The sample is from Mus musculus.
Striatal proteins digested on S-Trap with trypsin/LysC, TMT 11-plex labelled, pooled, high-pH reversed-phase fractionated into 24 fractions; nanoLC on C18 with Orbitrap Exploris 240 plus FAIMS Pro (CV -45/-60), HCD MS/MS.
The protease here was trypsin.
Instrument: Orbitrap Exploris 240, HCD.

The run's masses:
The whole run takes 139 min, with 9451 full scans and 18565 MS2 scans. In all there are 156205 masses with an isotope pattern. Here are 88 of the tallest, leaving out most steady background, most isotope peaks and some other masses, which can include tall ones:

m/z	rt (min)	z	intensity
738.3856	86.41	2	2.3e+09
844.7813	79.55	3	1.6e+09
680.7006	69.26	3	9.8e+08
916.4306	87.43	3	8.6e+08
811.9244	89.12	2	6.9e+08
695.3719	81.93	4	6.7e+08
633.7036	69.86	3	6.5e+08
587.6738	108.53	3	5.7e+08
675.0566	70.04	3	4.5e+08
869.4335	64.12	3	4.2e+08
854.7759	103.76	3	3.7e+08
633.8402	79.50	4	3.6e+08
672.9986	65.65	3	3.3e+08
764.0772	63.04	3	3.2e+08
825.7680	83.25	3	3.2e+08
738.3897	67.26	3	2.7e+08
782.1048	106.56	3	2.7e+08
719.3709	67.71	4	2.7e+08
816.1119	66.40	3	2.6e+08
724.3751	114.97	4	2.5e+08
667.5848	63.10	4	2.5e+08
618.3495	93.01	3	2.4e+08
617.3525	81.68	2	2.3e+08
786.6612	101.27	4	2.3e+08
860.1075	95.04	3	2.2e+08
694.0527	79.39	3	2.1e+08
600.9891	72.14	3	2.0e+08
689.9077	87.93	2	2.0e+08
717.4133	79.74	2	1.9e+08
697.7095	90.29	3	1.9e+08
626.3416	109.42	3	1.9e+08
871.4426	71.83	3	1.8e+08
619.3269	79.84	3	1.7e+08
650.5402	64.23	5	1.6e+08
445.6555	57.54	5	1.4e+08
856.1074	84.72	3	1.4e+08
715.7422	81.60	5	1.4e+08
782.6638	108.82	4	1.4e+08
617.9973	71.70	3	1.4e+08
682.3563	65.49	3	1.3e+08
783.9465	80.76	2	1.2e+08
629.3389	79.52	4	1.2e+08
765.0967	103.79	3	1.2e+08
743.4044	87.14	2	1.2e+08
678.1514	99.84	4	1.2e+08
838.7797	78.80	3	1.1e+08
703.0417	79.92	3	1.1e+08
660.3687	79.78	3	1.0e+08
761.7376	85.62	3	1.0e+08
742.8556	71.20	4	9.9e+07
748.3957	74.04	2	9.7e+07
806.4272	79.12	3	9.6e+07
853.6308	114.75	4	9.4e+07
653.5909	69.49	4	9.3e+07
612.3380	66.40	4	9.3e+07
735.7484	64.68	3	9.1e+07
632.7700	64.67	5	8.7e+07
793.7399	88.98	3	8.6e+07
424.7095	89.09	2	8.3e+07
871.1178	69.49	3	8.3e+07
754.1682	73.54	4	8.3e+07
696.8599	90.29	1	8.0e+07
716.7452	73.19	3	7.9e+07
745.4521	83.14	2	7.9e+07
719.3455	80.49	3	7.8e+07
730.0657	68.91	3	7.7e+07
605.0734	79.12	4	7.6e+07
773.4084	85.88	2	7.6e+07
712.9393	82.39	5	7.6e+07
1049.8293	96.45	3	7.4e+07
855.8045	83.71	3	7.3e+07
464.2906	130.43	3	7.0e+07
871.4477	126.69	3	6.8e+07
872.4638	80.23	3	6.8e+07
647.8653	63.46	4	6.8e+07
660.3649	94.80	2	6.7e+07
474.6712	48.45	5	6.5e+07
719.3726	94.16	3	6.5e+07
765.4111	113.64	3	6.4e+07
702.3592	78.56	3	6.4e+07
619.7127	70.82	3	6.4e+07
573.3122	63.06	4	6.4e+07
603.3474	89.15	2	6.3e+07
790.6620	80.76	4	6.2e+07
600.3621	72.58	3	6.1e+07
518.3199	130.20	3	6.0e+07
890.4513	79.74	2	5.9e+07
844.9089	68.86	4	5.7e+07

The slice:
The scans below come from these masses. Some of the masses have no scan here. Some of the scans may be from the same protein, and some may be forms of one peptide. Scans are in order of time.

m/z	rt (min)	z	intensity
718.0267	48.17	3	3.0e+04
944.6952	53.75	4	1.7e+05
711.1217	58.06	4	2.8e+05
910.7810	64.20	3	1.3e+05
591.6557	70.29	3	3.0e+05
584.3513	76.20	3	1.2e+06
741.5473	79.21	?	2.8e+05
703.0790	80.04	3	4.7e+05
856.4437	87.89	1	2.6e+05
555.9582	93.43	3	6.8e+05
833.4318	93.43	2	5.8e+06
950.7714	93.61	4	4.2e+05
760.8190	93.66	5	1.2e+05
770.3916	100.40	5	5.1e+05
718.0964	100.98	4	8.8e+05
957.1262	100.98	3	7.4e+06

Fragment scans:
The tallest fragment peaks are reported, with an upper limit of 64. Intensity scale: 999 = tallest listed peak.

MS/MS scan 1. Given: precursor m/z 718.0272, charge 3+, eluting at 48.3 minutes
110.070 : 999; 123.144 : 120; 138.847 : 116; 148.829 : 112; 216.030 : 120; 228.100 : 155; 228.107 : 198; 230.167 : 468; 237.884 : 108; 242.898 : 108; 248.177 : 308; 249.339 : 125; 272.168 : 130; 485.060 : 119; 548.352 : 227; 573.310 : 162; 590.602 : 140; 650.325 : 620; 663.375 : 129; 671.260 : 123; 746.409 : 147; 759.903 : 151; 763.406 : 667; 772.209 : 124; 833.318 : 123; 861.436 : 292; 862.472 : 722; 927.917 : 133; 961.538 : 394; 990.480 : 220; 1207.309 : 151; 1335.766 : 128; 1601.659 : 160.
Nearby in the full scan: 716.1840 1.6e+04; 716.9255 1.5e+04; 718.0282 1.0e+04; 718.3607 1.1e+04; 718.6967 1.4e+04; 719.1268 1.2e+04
Top hit: [+229.1629]-QYELVVHEDM[+15.9949]DTAK[+229.1629]
Chance of being right: 90%
Protein: NADPH--cytochrome P450 reductase (Por, P37040)
Interpreted peaks: 548.352: y3 | 663.375: y4 | 650.325: b3 | 763.406: b4 | 862.472: b5 | 961.538: b6 | 746.409: y5-CH4SO | 861.436: y6-CH4SO | 990.480: y7-CH4SO | 110.070: imm H | 230.167: cleaved tag

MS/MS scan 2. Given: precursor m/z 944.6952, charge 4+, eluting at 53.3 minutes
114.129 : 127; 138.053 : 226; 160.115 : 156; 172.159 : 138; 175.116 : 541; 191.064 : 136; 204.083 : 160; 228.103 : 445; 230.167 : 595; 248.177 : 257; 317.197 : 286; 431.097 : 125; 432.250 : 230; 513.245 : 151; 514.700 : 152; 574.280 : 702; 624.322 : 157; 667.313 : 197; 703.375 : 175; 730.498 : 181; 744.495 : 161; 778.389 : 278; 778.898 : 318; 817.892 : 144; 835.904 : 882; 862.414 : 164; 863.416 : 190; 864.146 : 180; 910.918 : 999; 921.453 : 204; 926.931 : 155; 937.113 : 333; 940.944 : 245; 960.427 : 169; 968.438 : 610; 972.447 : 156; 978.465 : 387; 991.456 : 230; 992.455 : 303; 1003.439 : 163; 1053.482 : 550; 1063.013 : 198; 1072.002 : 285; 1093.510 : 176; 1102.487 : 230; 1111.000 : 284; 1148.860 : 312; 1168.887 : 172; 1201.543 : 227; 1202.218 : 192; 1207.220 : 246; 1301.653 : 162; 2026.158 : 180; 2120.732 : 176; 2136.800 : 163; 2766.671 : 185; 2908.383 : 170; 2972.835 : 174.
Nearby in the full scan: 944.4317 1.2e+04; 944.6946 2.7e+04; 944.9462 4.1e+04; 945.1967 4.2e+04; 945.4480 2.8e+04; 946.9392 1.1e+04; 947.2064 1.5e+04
Top hit: [+229.1629]-SQGTYSDTK[+229.1629]EN[+0.9840]GIN[+0.9840]GELTSADRETAEEVSAR
Chance of being right: 90%
Protein: Microtubule-associated protein 2 (Map2, P20357)
Interpreted peaks: 175.116: y1 | 432.250: y4 | 862.414: y8 | 991.456: y9 | 574.280: y10 2+ | 667.313: y12 2+ | 817.892: y15 2+ | 910.918: y17 2+ | 1053.482: y20 2+ | 1111.000: y21 2+ | 317.197: b1 | 968.438: b7 | 778.389: b10 2+ | 835.904: b11 2+ | 978.465: b14 2+ | 1102.487: y21-NH3 2+ | 703.375: int. DTK[+229.1629]E | 230.167: cleaved tag

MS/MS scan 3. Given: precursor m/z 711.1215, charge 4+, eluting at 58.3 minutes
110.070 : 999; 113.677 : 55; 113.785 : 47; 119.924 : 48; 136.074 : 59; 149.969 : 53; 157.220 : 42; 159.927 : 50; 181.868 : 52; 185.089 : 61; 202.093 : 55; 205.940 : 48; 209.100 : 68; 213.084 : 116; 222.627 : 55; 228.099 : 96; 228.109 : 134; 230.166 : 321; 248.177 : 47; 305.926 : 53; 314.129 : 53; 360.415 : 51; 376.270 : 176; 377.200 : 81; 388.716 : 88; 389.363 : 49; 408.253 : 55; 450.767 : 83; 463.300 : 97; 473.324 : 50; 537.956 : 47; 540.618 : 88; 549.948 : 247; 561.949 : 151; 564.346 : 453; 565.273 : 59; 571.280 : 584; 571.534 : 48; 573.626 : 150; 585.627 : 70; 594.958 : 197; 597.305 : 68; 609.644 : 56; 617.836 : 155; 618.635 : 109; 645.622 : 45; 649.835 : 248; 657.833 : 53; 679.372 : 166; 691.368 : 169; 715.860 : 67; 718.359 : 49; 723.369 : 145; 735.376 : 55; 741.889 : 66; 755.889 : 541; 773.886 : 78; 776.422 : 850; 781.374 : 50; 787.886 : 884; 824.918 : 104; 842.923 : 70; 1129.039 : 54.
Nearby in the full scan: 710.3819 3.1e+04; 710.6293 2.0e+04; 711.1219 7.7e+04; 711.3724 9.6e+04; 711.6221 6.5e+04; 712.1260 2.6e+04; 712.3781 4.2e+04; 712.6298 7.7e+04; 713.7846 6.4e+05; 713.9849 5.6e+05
Top hit: [+229.1629]-M[+15.9949]PS[-18.0106]K[+229.1629]PGEDFEHAALVPDTSK[+229.1629]
Chance of being right: 80%
Other contenders: [+229.1629]-M[+15.9949]PSK[+229.1629]PGED[-18.0106]FEHAALVPDTSK[+229.1629] - 5%
The fragments leave the site open.
Protein: Microtubule-associated protein 2 (Map2, P20357)
Interpreted peaks (best match): 376.270: y1 | 463.300: y2 | 564.346: y3 | 679.372: y4 | 776.422: y5 | 388.716: y5 2+ | 377.200: b1 | 450.767: b4 2+ | 649.835: b8 2+ | 723.369: b9 2+ | 787.886: b10 2+ | 571.280: b11 3+ | 594.958: b12 3+ | 618.635: b13 3+ | 185.089: int. PD-CO | 209.100: int. HA | 213.084: int. PD | 314.129: int. PDT | 110.070: imm H | 230.166: cleaved tag

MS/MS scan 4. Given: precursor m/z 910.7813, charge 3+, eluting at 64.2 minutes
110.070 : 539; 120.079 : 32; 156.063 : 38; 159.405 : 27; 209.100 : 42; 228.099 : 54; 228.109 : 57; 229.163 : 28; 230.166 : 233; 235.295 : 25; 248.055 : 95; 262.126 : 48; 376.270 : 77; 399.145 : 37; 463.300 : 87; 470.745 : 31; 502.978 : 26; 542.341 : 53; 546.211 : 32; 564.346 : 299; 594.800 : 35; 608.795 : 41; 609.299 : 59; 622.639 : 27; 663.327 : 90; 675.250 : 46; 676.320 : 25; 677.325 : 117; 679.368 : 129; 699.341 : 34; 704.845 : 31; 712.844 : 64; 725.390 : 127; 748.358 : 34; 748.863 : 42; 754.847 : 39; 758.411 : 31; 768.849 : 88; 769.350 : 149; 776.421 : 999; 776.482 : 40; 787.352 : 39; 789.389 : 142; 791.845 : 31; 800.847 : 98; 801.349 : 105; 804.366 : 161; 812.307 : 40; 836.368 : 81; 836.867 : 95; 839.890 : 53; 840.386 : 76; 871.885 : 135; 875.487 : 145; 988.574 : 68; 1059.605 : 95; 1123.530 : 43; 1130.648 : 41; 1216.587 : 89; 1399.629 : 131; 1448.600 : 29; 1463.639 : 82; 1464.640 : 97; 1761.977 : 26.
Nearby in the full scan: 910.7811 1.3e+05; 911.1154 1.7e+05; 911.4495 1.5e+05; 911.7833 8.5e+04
Top hit: [+229.1629]-M[+15.9949]PSK[+100.0160]PGEDFEHAALVPDTSK[+229.1629]
Chance of being right: 90%
Protein: Microtubule-associated protein 2 (Map2, P20357)
Interpreted peaks: 376.270: y1 | 463.300: y2 | 564.346: y3 | 679.368: y4 | 776.421: y5 | 875.487: y6 | 988.574: y7 | 1059.605: y8 | 1130.648: y9 | 789.389: b4 | 1463.639: b10 | 800.847: b11 2+ | 836.368: b12 2+ | 871.885: b13 2+ | 758.411: y5-H2O | 725.390: b4-CH4SO | 1123.530: b8-CH4SO | 1399.629: b10-CH4SO | 791.845: b11-H2O 2+ | 209.100: int. HA | 399.145: int. PGED | 546.211: int. PGEDF | 675.250: int. PGEDFE | 110.070: imm H | 120.079: imm F | 230.166: cleaved tag | 801.349: b11 2+ 13C | 836.867: b12 2+ 13C | 1464.640: b10 13C

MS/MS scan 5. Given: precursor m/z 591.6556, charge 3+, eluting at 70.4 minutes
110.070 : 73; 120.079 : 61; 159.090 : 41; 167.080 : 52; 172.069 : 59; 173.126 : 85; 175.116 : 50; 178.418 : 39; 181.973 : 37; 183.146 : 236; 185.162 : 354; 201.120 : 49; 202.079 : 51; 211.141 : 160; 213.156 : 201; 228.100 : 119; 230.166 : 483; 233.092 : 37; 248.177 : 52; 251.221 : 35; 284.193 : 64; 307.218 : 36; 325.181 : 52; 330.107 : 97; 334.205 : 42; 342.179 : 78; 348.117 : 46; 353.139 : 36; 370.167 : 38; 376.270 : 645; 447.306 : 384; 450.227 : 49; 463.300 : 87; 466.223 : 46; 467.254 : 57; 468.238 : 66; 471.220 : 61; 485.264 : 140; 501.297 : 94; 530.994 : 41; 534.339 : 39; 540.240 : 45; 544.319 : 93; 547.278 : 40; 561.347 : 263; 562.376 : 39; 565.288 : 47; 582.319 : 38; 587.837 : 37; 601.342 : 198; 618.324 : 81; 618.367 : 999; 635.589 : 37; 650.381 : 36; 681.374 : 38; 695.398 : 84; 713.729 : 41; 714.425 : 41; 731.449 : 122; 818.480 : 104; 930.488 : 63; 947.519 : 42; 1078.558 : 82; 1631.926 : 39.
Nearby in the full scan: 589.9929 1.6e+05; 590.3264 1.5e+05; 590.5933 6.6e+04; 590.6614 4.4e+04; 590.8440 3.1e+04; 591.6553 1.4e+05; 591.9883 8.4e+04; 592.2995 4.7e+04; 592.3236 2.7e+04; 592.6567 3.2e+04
Top hit: VLASNPIMESIGNAK[+229.1629]
Chance of being right: 99%
Protein: Unconventional myosin-Va (Myo5a, Q99104)
Interpreted peaks: 376.270: y1 | 447.306: y2 | 561.347: y3 | 618.367: y4 | 731.449: y5 | 818.480: y6 | 947.519: y7 | 1078.558: y8 | 213.156: b2 | 284.193: b3 | 485.264: b5 | 582.319: b6 | 695.398: b7 | 544.319: y3-NH3 | 601.342: y4-NH3 | 714.425: y5-NH3 | 930.488: y7-NH3 | 467.254: b5-H2O | 468.238: b5-NH3 | 565.288: b6-NH3 | 185.162: a2 | 172.069: int. GN | 173.126: int. SI-CO | 183.146: int. PI-CO | 201.120: int. SI | 202.079: int. SN | 211.141: int. PI | 325.181: int. NPI | 330.107: int. MES-H2O | 342.179: int. PIM | 348.117: int. MES | 370.167: int. ASNP | 471.220: int. PIME | 230.166: cleaved tag

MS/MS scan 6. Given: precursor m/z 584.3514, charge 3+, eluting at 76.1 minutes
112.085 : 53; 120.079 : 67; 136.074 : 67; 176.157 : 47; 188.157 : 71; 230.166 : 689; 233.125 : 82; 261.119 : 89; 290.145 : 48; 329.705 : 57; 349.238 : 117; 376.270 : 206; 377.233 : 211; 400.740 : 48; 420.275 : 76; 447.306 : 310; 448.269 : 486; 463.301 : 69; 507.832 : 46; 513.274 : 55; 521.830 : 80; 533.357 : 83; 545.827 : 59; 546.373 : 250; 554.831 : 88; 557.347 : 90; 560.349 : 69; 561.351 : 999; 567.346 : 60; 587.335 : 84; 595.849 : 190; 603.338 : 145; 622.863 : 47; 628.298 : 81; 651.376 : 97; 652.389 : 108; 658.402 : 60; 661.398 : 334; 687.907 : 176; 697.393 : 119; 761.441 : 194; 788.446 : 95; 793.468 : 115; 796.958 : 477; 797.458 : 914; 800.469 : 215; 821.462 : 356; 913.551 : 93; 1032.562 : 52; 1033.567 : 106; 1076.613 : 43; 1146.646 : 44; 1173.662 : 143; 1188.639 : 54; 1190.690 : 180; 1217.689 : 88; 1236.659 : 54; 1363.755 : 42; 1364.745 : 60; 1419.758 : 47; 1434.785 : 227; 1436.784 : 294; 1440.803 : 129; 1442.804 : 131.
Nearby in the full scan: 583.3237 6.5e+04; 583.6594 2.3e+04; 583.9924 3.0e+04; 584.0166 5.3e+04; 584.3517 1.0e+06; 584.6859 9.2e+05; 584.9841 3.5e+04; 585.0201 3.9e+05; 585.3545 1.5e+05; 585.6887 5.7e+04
Top hit: [+229.1629]-FALPYIRDVAK[+229.1629]
Chance of being right: 99%
Protein: Uroporphyrinogen decarboxylase (Urod, P70697)
Interpreted peaks: 376.270: y1 | 447.306: y2 | 546.373: y3 | 661.398: y4 | 1190.690: y8 | 595.849: y8 2+ | 652.389: y9 2+ | 687.907: y10 2+ | 377.233: b1 | 448.269: b2 | 561.351: b3 | 658.402: b4 | 821.462: b5 | 545.827: b7 2+ | 603.338: b8 2+ | 800.469: y5-NH3 | 400.740: y5-NH3 2+ | 913.551: y6-NH3 | 1076.613: y7-NH3 | 1173.662: y8-NH3 | 587.335: y8-NH3 2+ | 1188.639: b8-NH3 | 349.238: a1 | 420.275: a2 | 533.357: a3 | 793.468: a5 | 233.125: int. PY-CO | 261.119: int. PY | 112.085: imm R-NH3 | 120.079: imm F | 136.074: imm Y | 230.166: cleaved tag

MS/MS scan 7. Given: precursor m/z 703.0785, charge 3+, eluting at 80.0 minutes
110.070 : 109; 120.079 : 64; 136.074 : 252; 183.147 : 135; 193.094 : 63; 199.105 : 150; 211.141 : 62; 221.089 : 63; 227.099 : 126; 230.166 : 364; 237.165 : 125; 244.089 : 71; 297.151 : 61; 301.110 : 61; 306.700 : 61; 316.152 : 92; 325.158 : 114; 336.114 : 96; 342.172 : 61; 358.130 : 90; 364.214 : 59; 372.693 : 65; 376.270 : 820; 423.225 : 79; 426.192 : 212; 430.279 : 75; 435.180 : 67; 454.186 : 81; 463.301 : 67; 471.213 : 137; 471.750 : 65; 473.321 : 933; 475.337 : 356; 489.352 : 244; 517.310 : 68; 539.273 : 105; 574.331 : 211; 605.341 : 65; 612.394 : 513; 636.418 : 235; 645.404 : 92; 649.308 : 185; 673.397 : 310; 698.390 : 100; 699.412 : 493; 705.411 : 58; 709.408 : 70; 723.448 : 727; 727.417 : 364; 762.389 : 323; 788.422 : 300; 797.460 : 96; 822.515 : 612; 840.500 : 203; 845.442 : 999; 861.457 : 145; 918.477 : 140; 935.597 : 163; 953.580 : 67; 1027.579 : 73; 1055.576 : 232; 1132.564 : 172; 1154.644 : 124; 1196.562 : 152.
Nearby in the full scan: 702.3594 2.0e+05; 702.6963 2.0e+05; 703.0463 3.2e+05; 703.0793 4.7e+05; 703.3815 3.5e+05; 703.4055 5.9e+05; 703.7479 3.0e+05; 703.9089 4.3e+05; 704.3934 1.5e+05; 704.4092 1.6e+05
Top hit: no peptide assigned

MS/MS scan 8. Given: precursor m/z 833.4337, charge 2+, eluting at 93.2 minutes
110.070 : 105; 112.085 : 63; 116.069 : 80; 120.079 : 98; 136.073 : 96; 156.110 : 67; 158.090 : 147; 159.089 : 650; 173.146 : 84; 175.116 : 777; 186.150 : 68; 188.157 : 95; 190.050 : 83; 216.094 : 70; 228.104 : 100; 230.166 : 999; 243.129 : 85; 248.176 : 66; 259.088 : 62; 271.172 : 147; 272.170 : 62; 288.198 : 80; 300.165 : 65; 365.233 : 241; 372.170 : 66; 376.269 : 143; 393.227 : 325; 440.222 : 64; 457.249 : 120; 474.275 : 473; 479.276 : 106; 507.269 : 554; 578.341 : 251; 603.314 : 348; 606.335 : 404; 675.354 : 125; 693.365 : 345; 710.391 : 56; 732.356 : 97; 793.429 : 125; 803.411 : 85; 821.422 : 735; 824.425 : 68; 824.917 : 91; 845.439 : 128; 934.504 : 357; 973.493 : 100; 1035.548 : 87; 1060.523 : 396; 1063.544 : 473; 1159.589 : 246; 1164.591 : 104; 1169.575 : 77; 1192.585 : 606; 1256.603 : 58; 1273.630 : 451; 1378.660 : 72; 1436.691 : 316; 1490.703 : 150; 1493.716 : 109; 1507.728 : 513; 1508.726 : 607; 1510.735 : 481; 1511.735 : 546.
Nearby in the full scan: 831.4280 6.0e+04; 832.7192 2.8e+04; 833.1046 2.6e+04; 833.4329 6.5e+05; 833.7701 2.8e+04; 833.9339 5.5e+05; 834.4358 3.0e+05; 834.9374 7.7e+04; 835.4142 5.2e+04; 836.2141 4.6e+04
Top hit: [+229.1629]-YNVSQLEEWLR
Chance of being right: 99%
Protein: Unconventional myosin-Va (Myo5a, Q99104)
Interpreted peaks: 175.116: y1 | 288.198: y2 | 474.275: y3 | 603.314: y4 | 732.356: y5 | 845.439: y6 | 973.493: y7 | 1060.523: y8 | 1159.589: y9 | 1273.630: y10 | 393.227: b1 | 507.269: b2 | 606.335: b3 | 693.365: b4 | 821.422: b5 | 934.504: b6 | 1063.544: b7 | 1192.585: b8 | 1378.660: b9 | 158.090: y1-NH3 | 271.172: y2-NH3 | 457.249: y3-NH3 | 1256.603: y10-NH3 | 675.354: b4-H2O | 803.411: b5-H2O | 365.233: a1 | 479.276: a2 | 578.341: a3 | 793.429: a5 | 1035.548: a7 | 1164.591: a8 | 824.425: parent-H2O 2+ | 824.917: parent-NH3 2+ | 216.094: int. SQ | 243.129: int. LE | 259.088: int. EE | 272.170: int. WL-CO | 300.165: int. WL | 372.170: int. LEE | 112.085: imm R-NH3 | 136.073: imm Y | 159.089: imm W | 230.166: cleaved tag

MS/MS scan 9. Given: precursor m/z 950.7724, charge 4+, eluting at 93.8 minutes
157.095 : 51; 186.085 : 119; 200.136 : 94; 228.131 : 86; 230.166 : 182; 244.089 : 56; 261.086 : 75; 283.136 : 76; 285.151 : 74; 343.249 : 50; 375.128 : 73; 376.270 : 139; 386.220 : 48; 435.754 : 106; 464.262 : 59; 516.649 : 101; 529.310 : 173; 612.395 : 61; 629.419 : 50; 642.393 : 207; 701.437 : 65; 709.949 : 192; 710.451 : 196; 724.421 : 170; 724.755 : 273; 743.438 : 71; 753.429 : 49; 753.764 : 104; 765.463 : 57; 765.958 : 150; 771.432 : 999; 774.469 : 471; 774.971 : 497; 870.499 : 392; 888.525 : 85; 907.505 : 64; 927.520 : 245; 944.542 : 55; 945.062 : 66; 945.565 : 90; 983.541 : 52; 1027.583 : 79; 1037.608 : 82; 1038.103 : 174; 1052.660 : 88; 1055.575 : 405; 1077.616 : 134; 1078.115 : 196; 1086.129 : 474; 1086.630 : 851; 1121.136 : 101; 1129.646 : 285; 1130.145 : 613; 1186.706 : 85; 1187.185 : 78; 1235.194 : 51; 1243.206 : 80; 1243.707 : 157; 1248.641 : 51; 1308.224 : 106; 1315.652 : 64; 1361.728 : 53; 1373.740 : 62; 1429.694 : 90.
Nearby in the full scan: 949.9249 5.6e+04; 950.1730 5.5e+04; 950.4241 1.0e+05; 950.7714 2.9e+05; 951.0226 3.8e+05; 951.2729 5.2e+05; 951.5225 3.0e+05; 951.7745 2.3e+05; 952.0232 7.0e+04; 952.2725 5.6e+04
Top hit: [+229.1629]-IGELEVGQMENISPGQIIDEPIRPVNIPRK[+229.1629]
Chance of being right: 99%
Protein: Unconventional myosin-Va (Myo5a, Q99104)
Interpreted peaks: 376.270: y1 | 629.419: y3 | 1052.660: y7 | 709.949: y10 2+ | 774.469: y11 2+ | 516.649: y11 3+ | 888.525: y13 2+ | 945.062: y14 2+ | 1037.608: y16 2+ | 1086.129: y17 2+ | 724.421: y17 3+ | 1129.646: y18 2+ | 753.429: y18 3+ | 1243.206: y20 2+ | 343.249: b1 | 529.310: b3 | 642.393: b4 | 771.432: b5 | 870.499: b6 | 927.520: b7 | 1055.575: b8 | 1315.652: b10 | 1429.694: b11 | 612.395: y3-NH3 | 701.437: y10-NH3 2+ | 765.463: y11-H2O 2+ | 765.958: y11-NH3 2+ | 1077.616: y17-NH3 2+ | 1121.136: y18-NH3 2+ | 743.438: a5 | 1027.583: a8 | 157.095: int. VG | 186.085: int. GQ | 200.136: int. NI-CO | 228.131: int. NI | 244.089: int. EN | 261.086: int. ME | 283.136: int. PGQ | 285.151: int. VGQ | 375.128: int. MEN | 230.166: cleaved tag | 710.451: y10 2+ 13C | 724.755: y17 3+ 13C | 753.764: y18 3+ 13C | 774.971: y11 2+ 13C | 945.565: y14 2+ 13C | 1038.103: y16 2+ 13C | 1078.115: y17-NH3 2+ 13C | 1086.630: y17 2+ 13C | 1130.145: y18 2+ 13C | 1243.707: y20 2+ 13C

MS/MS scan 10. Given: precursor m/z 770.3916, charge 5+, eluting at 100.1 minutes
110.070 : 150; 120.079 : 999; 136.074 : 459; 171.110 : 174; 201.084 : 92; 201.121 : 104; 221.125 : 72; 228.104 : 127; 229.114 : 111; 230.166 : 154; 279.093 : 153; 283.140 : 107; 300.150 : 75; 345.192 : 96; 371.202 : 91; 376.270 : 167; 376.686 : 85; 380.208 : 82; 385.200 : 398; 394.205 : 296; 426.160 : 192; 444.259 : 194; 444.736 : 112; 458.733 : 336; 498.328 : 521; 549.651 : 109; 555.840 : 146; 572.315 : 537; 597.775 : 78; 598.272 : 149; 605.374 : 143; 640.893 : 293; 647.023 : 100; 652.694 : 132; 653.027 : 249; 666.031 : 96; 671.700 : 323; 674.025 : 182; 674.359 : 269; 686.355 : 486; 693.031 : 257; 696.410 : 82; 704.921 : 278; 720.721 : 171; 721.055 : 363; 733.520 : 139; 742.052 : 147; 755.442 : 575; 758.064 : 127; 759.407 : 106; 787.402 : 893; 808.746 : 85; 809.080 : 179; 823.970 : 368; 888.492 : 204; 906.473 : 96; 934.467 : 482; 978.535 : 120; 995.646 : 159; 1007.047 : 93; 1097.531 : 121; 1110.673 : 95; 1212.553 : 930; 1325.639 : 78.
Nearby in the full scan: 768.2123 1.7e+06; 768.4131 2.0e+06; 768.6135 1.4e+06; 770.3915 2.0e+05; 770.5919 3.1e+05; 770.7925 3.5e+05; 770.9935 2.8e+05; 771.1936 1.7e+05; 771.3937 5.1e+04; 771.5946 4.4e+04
Top hit: [+229.1629]-DVQNTFYDIVAEFGPM[+15.9949]EHTQAVDYVK[+229.1629]K[+229.1629]
Chance of being right: 99%
Protein: NADPH--cytochrome P450 reductase (Por, P37040)
Interpreted peaks: 376.270: y1 | 733.520: y2 | 995.646: y4 | 498.328: y4 2+ | 1110.673: y5 | 555.840: y5 2+ | 605.374: y6 2+ | 640.893: y7 2+ | 704.921: y8 2+ | 755.442: y9 2+ | 823.970: y10 2+ | 549.651: y10 3+ | 888.492: y11 2+ | 674.025: y13 3+ | 693.031: y14 3+ | 742.052: y15 3+ | 808.746: y17 3+ | 345.192: b1 | 444.259: b2 | 572.315: b3 | 686.355: b4 | 787.402: b5 | 934.467: b6 | 1097.531: b7 | 1212.553: b8 | 1325.639: b9 | 696.410: y8-NH3 2+ | 759.407: a5 | 906.473: a6 | 171.110: int. VA | 201.084: int. AE | 201.121: int. DI-CO | 229.114: int. DI | 279.093: int. YD | 300.150: int. VAE | 426.160: int. FYD | 110.070: imm H | 120.079: imm F | 136.074: imm Y | 230.166: cleaved tag | 674.359: y13 3+ 13C | 809.080: y17 3+ 13C

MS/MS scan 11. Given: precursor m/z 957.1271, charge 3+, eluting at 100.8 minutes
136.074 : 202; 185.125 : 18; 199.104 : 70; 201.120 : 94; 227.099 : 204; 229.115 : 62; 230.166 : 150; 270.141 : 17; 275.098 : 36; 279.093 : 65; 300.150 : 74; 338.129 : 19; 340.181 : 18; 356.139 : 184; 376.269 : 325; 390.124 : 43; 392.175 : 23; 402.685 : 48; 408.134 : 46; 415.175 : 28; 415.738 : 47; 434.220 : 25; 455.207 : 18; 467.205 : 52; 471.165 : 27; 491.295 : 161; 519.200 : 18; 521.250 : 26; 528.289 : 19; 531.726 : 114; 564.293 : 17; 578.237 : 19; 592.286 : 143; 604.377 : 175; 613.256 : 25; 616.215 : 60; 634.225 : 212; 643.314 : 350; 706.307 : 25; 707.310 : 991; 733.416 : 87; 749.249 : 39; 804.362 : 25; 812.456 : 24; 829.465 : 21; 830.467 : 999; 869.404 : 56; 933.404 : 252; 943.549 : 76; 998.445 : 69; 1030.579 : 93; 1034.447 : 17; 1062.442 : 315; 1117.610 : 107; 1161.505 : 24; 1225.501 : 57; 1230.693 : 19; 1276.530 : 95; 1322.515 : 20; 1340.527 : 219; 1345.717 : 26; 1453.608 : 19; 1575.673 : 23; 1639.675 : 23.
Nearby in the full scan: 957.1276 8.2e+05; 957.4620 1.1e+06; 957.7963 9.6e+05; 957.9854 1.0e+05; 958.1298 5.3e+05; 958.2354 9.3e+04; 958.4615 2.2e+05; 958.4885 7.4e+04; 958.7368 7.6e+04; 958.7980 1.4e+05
Top hit: [+229.1629]-GM[+15.9949]SADPEEYDLADLSSLPEIDK[+229.1629]
Chance of being right: 99%
Protein: NADPH--cytochrome P450 reductase (Por, P37040)
Interpreted peaks: 376.269: y1 | 491.295: y2 | 604.377: y3 | 733.416: y4 | 830.467: y5 | 415.738: y5 2+ | 943.549: y6 | 1030.579: y7 | 1117.610: y8 | 1230.693: y9 | 1345.717: y10 | 434.220: b2 | 521.250: b3 | 592.286: b4 | 707.310: b5 | 804.362: b6 | 933.404: b7 | 1062.442: b8 | 1225.501: b9 | 1340.527: b10 | 1453.608: b11 | 1639.675: b13 | 812.456: y5-H2O | 528.289: b4-CH4SO | 643.314: b5-CH4SO | 869.404: b7-CH4SO | 998.445: b8-CH4SO | 1161.505: b9-CH4SO | 1276.530: b10-CH4SO | 1322.515: b10-H2O | 1575.673: b13-CH4SO | 564.293: a4 | 1034.447: a8 | 185.125: int. LA | 199.104: int. PE-CO | 201.120: int. LS | 227.099: int. PE | 229.115: int. DL | 279.093: int. YD | 300.150: int. DLA | 338.129: int. PEE-H2O | 340.181: int. LPE | 356.139: int. PEE | 390.124: int. EYD-H2O | 392.175: int. YDL | 408.134: int. EYD | 415.175: int. DLAD | 455.207: int. PEID | 471.165: int. DPEE | 519.200: int. PEEY | 634.225: int. PEEYD | 136.074: imm Y | 230.166: cleaved tag

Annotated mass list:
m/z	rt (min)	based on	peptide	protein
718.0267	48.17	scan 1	[+229.1629]-QYELVVHEDM[+15.9949]DTAK[+229.1629]	Por
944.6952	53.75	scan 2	[+229.1629]-SQGTYSDTK[+229.1629]EN[+0.9840]GIN[+0.9840]GELTSADRETAEEVSAR	Map2
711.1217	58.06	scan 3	[+229.1629]-M[+15.9949]PS[-18.0106]K[+229.1629]PGEDFEHAALVPDTSK[+229.1629] (site uncertain)	Map2
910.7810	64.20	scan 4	[+229.1629]-M[+15.9949]PSK[+100.0160]PGEDFEHAALVPDTSK[+229.1629]	Map2
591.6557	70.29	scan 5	VLASNPIMESIGNAK[+229.1629]	Myo5a
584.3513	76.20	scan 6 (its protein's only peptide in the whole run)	[+229.1629]-FALPYIRDVAK[+229.1629]	Urod (rests on one peptide)
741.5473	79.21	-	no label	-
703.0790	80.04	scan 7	no label	-
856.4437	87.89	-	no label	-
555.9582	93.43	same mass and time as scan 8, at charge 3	[+229.1629]-YNVSQLEEWLR	Myo5a
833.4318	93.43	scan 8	[+229.1629]-YNVSQLEEWLR	Myo5a
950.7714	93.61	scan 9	[+229.1629]-IGELEVGQMENISPGQIIDEPIRPVNIPRK[+229.1629]	Myo5a
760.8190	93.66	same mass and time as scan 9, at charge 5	[+229.1629]-IGELEVGQMENISPGQIIDEPIRPVNIPRK[+229.1629]	Myo5a
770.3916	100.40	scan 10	[+229.1629]-DVQNTFYDIVAEFGPM[+15.9949]EHTQAVDYVK[+229.1629]K[+229.1629]	Por
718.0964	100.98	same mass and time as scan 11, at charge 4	[+229.1629]-GM[+15.9949]SADPEEYDLADLSSLPEIDK[+229.1629]	Por
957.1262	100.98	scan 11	[+229.1629]-GM[+15.9949]SADPEEYDLADLSSLPEIDK[+229.1629]	Por

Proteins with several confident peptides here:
- Scans 1, 10 and 11: 3 peptides of NADPH--cytochrome P450 reductase (Por, P37040). These scans cover residues 109-130, 244-257 and 639-665 of its 678 residues.
- Scans 2, 3 and 4: 2 peptides of Microtubule-associated protein 2 (Map2, P20357). These scans cover residues 63-93 and 184-203 of its 1828 residues.
- Scans 5, 8 and 9: 3 peptides of Unconventional myosin-Va (Myo5a, Q99104). These scans cover residues 196-210, 1438-1467 and 1719-1729 of its 1853 residues.